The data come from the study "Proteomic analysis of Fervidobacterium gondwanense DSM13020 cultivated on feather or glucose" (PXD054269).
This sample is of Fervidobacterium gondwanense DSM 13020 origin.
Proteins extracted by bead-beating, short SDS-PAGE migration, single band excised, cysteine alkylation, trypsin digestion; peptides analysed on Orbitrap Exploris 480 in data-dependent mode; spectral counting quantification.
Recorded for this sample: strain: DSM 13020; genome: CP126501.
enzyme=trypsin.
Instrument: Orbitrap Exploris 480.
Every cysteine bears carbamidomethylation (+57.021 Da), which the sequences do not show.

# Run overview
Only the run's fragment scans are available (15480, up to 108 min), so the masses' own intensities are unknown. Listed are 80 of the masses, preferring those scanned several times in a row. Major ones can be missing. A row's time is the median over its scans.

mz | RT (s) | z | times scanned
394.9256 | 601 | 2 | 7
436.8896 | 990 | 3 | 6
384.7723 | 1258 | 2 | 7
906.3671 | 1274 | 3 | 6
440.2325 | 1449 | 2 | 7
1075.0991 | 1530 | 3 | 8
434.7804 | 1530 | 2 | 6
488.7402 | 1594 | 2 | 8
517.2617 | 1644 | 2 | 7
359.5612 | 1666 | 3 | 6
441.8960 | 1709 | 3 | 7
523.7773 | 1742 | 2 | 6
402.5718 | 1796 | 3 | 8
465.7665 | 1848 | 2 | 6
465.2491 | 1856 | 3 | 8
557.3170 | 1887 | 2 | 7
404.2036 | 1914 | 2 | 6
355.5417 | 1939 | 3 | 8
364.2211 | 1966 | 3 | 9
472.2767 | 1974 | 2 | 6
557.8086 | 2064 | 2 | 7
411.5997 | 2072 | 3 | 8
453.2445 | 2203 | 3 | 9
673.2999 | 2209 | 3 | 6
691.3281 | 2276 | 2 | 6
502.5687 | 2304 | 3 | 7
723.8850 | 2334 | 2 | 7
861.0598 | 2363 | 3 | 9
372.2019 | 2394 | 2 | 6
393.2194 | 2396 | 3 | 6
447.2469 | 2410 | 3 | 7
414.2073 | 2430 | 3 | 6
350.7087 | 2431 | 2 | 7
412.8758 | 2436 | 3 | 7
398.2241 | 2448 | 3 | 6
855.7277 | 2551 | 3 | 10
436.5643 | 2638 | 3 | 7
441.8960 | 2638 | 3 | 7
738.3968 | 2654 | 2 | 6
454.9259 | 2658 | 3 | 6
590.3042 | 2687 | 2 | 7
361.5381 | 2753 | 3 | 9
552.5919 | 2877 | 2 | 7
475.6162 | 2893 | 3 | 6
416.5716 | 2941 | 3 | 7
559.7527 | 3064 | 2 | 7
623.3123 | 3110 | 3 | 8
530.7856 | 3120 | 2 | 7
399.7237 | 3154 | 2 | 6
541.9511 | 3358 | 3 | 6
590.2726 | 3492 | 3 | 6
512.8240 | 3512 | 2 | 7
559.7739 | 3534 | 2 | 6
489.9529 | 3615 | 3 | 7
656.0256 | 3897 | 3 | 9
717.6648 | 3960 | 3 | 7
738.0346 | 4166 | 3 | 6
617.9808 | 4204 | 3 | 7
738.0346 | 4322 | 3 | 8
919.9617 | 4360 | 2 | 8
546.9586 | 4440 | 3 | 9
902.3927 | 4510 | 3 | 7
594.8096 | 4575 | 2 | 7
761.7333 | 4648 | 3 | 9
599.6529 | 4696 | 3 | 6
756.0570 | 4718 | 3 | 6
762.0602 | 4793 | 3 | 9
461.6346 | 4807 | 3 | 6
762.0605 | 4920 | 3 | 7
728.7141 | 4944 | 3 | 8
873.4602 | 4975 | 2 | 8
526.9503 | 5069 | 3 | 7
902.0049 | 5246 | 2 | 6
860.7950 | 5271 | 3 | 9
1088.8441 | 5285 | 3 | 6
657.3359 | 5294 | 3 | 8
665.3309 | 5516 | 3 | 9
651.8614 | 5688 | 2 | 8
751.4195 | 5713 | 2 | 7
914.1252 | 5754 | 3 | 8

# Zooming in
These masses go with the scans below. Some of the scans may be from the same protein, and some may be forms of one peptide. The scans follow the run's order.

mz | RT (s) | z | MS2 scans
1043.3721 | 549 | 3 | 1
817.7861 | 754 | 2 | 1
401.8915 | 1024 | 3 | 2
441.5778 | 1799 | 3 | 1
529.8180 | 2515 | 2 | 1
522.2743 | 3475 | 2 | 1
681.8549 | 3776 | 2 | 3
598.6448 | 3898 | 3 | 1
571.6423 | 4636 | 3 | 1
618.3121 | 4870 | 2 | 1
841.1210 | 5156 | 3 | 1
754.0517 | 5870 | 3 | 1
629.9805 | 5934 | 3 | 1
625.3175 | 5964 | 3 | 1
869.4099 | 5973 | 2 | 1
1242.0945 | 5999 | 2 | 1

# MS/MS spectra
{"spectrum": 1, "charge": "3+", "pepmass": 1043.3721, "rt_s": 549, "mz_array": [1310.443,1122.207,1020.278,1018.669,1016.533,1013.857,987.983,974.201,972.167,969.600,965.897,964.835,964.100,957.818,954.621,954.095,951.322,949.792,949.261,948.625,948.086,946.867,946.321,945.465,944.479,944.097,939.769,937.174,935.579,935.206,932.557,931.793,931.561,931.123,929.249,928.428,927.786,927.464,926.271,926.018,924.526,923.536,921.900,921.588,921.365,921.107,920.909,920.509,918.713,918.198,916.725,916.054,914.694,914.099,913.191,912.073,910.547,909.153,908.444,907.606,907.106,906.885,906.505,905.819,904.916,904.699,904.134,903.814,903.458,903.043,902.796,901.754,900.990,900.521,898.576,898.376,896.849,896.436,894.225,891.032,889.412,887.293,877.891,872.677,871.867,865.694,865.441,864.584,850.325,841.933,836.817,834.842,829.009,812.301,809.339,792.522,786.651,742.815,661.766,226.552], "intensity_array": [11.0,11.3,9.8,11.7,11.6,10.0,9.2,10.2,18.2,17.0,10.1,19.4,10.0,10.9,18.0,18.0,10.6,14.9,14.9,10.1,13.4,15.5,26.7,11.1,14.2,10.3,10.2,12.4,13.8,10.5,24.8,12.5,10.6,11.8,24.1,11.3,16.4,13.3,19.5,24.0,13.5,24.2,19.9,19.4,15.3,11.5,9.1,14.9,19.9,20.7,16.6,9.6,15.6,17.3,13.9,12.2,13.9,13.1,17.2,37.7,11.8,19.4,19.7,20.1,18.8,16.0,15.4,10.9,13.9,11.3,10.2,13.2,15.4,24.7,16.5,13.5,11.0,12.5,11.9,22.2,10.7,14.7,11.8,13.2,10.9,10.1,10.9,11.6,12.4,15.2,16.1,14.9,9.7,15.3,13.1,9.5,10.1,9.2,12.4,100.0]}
Best match: not identified

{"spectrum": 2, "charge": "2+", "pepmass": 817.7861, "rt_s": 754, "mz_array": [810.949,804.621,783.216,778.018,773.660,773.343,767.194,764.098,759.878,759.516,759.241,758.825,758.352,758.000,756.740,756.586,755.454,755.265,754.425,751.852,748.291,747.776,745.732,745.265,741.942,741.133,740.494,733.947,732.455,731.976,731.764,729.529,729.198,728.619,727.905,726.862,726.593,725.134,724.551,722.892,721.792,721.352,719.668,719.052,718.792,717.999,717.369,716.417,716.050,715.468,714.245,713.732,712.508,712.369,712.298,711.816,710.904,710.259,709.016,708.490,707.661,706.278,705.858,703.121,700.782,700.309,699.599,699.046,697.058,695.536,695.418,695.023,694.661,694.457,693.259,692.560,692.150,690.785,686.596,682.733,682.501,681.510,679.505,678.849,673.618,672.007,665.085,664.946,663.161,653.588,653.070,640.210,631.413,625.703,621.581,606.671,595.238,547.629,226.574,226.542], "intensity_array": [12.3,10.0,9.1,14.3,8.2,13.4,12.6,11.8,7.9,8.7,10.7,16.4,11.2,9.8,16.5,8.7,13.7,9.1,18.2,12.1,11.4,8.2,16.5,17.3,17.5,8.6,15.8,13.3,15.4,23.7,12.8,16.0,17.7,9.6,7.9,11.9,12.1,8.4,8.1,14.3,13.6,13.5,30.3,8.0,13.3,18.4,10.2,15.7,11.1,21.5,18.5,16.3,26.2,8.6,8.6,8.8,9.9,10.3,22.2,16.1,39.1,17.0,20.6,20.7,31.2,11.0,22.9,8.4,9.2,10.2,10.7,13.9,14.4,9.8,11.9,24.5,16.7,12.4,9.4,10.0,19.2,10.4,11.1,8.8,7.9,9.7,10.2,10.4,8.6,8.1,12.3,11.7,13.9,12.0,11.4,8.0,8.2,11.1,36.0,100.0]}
Best match: no peptide assigned

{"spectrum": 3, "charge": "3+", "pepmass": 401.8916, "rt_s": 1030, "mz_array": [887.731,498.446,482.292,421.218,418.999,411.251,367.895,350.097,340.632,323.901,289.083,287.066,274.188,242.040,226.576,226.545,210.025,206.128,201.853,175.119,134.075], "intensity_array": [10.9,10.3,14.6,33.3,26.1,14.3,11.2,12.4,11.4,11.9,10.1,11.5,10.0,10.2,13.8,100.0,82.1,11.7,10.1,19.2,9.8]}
Best match: RTYLSTAHVR 99%
From: Trehalose synthase (ADP-glucose) (SAMN02745226_00050, A0A1M7RRU2)
Annotated peaks: y1 = 175.119, y3++ = 206.128, y2 = 274.188, y3 = 411.251, b3 = 421.218, y4 = 482.292

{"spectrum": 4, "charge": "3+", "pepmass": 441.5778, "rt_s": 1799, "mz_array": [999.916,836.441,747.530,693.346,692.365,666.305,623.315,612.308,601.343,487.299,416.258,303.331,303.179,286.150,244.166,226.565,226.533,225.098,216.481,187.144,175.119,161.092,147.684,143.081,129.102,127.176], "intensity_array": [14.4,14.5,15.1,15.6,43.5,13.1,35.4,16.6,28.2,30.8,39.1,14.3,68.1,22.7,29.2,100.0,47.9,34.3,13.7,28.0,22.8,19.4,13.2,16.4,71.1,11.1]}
Best match: GVSHLEVNAIQR 99%
From: Trehalose synthase (ADP-glucose) (SAMN02745226_00050, A0A1M7RRU2)
Annotated peaks: a2 = 129.102, y1 = 175.119, SH internal = 225.098, y2-NH3 = 286.150, y2 = 303.179, y3 = 416.258, y4 = 487.299, y5 = 601.343, b6 = 623.315

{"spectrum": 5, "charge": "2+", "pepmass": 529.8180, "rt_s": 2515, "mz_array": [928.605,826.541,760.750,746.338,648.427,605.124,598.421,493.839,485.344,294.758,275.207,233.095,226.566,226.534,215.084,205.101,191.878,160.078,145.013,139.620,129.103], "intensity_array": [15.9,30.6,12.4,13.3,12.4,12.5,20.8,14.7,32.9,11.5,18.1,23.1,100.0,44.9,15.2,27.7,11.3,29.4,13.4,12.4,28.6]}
Best match: MTVELPIKK 99%
From: Trehalose synthase (ADP-glucose) (SAMN02745226_00050, A0A1M7RRU2)
Annotated peaks: y1-H2O = 129.103, a2 = 205.101, b2-H2O = 215.084, b2 = 233.095, y2 = 275.207, y4 = 485.344, y5 = 598.421, y7 = 826.541

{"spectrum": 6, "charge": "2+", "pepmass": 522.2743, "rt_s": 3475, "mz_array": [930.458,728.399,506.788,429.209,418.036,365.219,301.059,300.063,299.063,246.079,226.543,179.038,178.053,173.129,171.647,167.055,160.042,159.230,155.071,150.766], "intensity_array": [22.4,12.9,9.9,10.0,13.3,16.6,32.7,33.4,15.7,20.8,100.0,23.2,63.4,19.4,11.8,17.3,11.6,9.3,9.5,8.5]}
Best match: LSDYSIFAK 85%
From: Trehalose synthase (ADP-glucose) (SAMN02745226_00050, A0A1M7RRU2)
Annotated peaks: a2 = 173.129, y3 = 365.219, y6 = 728.399, y8 = 930.458

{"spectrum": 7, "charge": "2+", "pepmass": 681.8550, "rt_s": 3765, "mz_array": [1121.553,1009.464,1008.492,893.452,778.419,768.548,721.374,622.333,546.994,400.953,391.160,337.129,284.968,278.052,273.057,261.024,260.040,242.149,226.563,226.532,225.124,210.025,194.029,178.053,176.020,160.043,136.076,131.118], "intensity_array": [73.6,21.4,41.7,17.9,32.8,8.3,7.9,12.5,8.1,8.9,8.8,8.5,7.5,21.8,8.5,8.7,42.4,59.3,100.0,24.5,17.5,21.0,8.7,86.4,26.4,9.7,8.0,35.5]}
Best match: IQIDDGVNGYLR 90%
From: Trehalose synthase (ADP-glucose) (SAMN02745226_00050, A0A1M7RRU2)
Annotated peaks: Imm-Y = 136.076, b2-NH3 = 225.124, b2 = 242.149, y5 = 622.333, y7 = 778.419, y8 = 893.452, y9 = 1008.492, y10 = 1121.553

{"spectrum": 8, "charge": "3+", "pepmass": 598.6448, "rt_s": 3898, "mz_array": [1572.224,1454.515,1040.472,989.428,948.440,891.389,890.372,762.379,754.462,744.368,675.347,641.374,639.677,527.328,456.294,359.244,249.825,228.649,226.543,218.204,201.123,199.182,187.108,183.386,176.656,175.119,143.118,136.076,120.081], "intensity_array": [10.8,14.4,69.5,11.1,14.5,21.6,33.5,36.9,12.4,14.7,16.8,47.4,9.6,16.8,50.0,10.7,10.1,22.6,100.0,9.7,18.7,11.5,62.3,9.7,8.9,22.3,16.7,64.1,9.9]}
Best match: no reliable match

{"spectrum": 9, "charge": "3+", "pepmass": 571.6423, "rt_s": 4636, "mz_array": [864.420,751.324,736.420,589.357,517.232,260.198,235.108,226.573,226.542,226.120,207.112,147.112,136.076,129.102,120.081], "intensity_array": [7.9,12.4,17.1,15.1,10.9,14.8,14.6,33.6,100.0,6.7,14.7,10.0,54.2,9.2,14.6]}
Best match: YAGTDKDILFLTDLK 99%
From: Trehalose synthase (ADP-glucose) (SAMN02745226_00050, A0A1M7RRU2)
Annotated peaks: Imm-F = 120.081, y1-H2O = 129.102, Imm-Y = 136.076, y1 = 147.112, a2 = 207.112, b2 = 235.108, y2 = 260.198, y5 = 589.357, y6 = 736.420, b7 = 751.324, b8 = 864.420

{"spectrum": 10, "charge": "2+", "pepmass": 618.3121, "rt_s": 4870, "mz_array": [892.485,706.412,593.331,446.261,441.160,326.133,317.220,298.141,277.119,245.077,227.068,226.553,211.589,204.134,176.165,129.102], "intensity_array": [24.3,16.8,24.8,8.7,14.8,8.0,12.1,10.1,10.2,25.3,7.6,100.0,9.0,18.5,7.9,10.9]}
Best match: EDVDAIFELGK 99%
From: Trehalose synthase (ADP-glucose) (SAMN02745226_00050, A0A1M7RRU2)
Annotated peaks: y1-H2O = 129.102, y2 = 204.134, b2-H2O = 227.068, b2 = 245.077, FE internal = 277.119, y3 = 317.220, b3-H2O = 326.133, b4-H2O = 441.160, y4 = 446.261, y5 = 593.331, y6 = 706.412, y8 = 892.485

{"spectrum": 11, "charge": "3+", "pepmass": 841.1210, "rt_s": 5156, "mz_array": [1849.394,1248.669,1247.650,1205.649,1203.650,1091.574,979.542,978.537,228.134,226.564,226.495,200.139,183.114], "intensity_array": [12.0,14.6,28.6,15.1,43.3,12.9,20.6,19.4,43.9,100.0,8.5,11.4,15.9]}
Best match: LNLDADVVIIHDPQPAYVPLYR 60%
From: Trehalose synthase (ADP-glucose) (SAMN02745226_00050, A0A1M7RRU2), if the peptide is right
Annotated peaks: a2 = 200.139, b2 = 228.134, y8 = 978.537, y8 13C = 979.542, b11 = 1203.650

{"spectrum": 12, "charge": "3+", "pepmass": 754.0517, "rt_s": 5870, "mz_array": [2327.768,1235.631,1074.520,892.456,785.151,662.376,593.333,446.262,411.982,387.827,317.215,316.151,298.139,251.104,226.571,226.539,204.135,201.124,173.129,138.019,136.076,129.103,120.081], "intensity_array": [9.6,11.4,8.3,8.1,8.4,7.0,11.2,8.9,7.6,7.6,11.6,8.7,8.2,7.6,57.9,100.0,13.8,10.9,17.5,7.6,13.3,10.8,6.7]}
Relative to scan 10, the neutral mass is about 1024.52 Da heavier. Recurring here: scan 10's y2, y3, y4 and y5.
Best match: LSDYSIFAKEDVDAIFELGK 90%
From: Trehalose synthase (ADP-glucose) (SAMN02745226_00050, A0A1M7RRU2)
Annotated peaks: Imm-F = 120.081, y1-H2O = 129.103, Imm-Y = 136.076, a2 = 173.129, b2 = 201.124, y2 = 204.135, b3-H2O = 298.139, b3 = 316.151, y3 = 317.215, y4 = 446.262, y5 = 593.333, y11 = 1235.631

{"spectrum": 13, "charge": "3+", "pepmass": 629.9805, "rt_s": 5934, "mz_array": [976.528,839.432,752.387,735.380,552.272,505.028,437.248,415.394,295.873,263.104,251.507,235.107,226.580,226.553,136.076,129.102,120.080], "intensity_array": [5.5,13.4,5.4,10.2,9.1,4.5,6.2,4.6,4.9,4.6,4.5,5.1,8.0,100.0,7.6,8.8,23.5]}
Best match: FDPWKDLFSSIDVYR 90%
From: Trehalose synthase (ADP-glucose) (SAMN02745226_00050, A0A1M7RRU2)
Annotated peaks: Imm-F = 120.080, Imm-Y = 136.076, a2 = 235.107, b2 = 263.104, y3 = 437.248, y4 = 552.272, y6-NH3 = 735.380, y6 = 752.387, y7 = 839.432

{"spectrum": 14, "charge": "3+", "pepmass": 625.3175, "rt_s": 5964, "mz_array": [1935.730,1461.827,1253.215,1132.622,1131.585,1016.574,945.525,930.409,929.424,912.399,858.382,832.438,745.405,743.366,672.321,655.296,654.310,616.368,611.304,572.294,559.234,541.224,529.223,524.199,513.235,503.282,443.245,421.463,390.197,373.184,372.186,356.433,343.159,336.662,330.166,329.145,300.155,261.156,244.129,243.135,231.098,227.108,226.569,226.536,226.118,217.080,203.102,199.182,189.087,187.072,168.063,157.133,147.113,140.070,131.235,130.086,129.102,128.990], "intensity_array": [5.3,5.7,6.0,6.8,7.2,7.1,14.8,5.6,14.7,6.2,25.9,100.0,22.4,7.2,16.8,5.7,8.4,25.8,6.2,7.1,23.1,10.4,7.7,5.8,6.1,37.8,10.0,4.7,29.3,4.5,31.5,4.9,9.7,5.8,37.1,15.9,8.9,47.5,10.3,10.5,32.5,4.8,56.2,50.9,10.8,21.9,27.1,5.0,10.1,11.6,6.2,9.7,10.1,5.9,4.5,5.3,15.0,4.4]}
Best match: TEVNDLADAISELLENK 99%
From: Trehalose synthase (ADP-glucose) (SAMN02745226_00050, A0A1M7RRU2)
Annotated peaks: y1-H2O = 129.102, y1-NH3 = 130.086, y1 = 147.113, AD internal = 187.072, SE-CO internal = 189.087, a2 = 203.102, SE internal = 217.080, b2 = 231.098, y4-H2O++ = 243.135, y2-NH3 = 244.129, y2 = 261.156, DLA internal = 300.155, VND internal = 329.145, b3 = 330.166, EVN internal = 343.159, y3-H2O = 372.186, y3 = 390.197, y4 = 503.282, b5-H2O = 541.224, b5 = 559.234, y5 = 616.368, b6-H2O = 654.310, b6-NH3 = 655.296, b6 = 672.321, b7 = 743.366, y6 = 745.405, y7 = 832.438, b8 = 858.382, b9-NH3 = 912.399, b9 = 929.424, y8 = 945.525, y9 = 1016.574, y10 = 1131.585

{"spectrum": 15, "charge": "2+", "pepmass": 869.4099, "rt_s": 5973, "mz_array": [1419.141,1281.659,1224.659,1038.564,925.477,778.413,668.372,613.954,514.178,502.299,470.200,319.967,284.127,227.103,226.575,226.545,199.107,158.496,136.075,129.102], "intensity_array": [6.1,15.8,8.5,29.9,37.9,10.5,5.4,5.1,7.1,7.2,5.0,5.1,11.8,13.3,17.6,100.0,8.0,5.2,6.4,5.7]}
Best match: DDPEGWLFFEDVLR 90%
From: Trehalose synthase (ADP-glucose) (SAMN02745226_00050, A0A1M7RRU2)
Annotated peaks: PEG internal = 284.127, PEGW internal = 470.200, y4 = 502.299, b5 = 514.178, y6 = 778.413, y7 = 925.477, y8 = 1038.564, y10 = 1281.659

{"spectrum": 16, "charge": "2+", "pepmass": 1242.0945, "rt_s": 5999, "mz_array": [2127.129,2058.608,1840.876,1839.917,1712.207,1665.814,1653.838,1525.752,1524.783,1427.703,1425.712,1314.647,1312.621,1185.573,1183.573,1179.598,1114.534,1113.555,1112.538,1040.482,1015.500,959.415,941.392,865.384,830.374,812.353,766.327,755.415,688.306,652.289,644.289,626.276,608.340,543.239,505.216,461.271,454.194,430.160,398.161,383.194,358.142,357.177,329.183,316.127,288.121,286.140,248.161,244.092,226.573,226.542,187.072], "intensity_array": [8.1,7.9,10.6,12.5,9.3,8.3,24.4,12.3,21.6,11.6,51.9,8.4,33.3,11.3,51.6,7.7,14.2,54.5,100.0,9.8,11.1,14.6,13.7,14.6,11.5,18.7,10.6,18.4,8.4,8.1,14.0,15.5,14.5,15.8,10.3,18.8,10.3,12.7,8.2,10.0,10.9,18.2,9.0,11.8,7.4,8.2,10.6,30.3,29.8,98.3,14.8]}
Best match: DAGIDATWEVLEAPMEFFNVTK 99%
From: Trehalose synthase (ADP-glucose) (SAMN02745226_00050, A0A1M7RRU2)
Annotated peaks: b2 = 187.072, b3 = 244.092, y2 = 248.161, GID internal = 286.140, DAT internal = 288.121, WE internal = 316.127, a4 = 329.183, b4 = 357.177, PME internal = 358.142, b5-H2O = 454.194, y4 = 461.271, b6 = 543.239, y5 = 608.340, b7-H2O = 626.276, b7 = 644.289, y6 = 755.415, PMEFFN internal = 766.327, b8-H2O = 812.353, b8 = 830.374, b9-H2O = 941.392, b9 = 959.415, y8 = 1015.500, b10-H2O = 1040.482, y9 = 1112.538, y10 = 1183.573, y11 = 1312.621, y12 = 1425.712, y13 = 1524.783, y14 = 1653.838, y15 = 1839.917

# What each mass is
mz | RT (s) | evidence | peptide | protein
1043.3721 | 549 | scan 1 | unlabelled | -
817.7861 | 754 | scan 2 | unlabelled | -
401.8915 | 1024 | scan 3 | RTYLSTAHVR | Trehalose synthase (ADP-glucose) (A0A1M7RRU2)
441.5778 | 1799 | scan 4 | GVSHLEVNAIQR | Trehalose synthase (ADP-glucose) (A0A1M7RRU2)
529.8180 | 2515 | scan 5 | MTVELPIKK | Trehalose synthase (ADP-glucose) (A0A1M7RRU2)
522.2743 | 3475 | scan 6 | LSDYSIFAK | Trehalose synthase (ADP-glucose) (A0A1M7RRU2)
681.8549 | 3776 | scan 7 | IQIDDGVNGYLR | Trehalose synthase (ADP-glucose) (A0A1M7RRU2)
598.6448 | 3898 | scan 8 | unlabelled | -
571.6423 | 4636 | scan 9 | YAGTDKDILFLTDLK | Trehalose synthase (ADP-glucose) (A0A1M7RRU2)
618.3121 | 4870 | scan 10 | EDVDAIFELGK | Trehalose synthase (ADP-glucose) (A0A1M7RRU2)
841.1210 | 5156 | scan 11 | LNLDADVVIIHDPQPAYVPLYR (uncertain) | Trehalose synthase (ADP-glucose) (A0A1M7RRU2), if the peptide is right
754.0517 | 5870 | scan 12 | LSDYSIFAKEDVDAIFELGK | Trehalose synthase (ADP-glucose) (A0A1M7RRU2)
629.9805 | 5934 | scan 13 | FDPWKDLFSSIDVYR | Trehalose synthase (ADP-glucose) (A0A1M7RRU2)
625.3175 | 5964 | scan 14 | TEVNDLADAISELLENK | Trehalose synthase (ADP-glucose) (A0A1M7RRU2)
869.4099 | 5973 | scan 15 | DDPEGWLFFEDVLR | Trehalose synthase (ADP-glucose) (A0A1M7RRU2)
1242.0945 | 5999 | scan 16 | DAGIDATWEVLEAPMEFFNVTK | Trehalose synthase (ADP-glucose) (A0A1M7RRU2)

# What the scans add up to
- Scans 3, 4, 5, 6, 7, 9, 10, 12, 13, 14, 15 and 16: 12 peptides of Trehalose synthase (ADP-glucose) (SAMN02745226_00050, A0A1M7RRU2). These scans cover residues 1-29, 61-82, 231-245, 264-304, 342-370 and 386-395 of its 406 residues. Scan 11 may belong here too.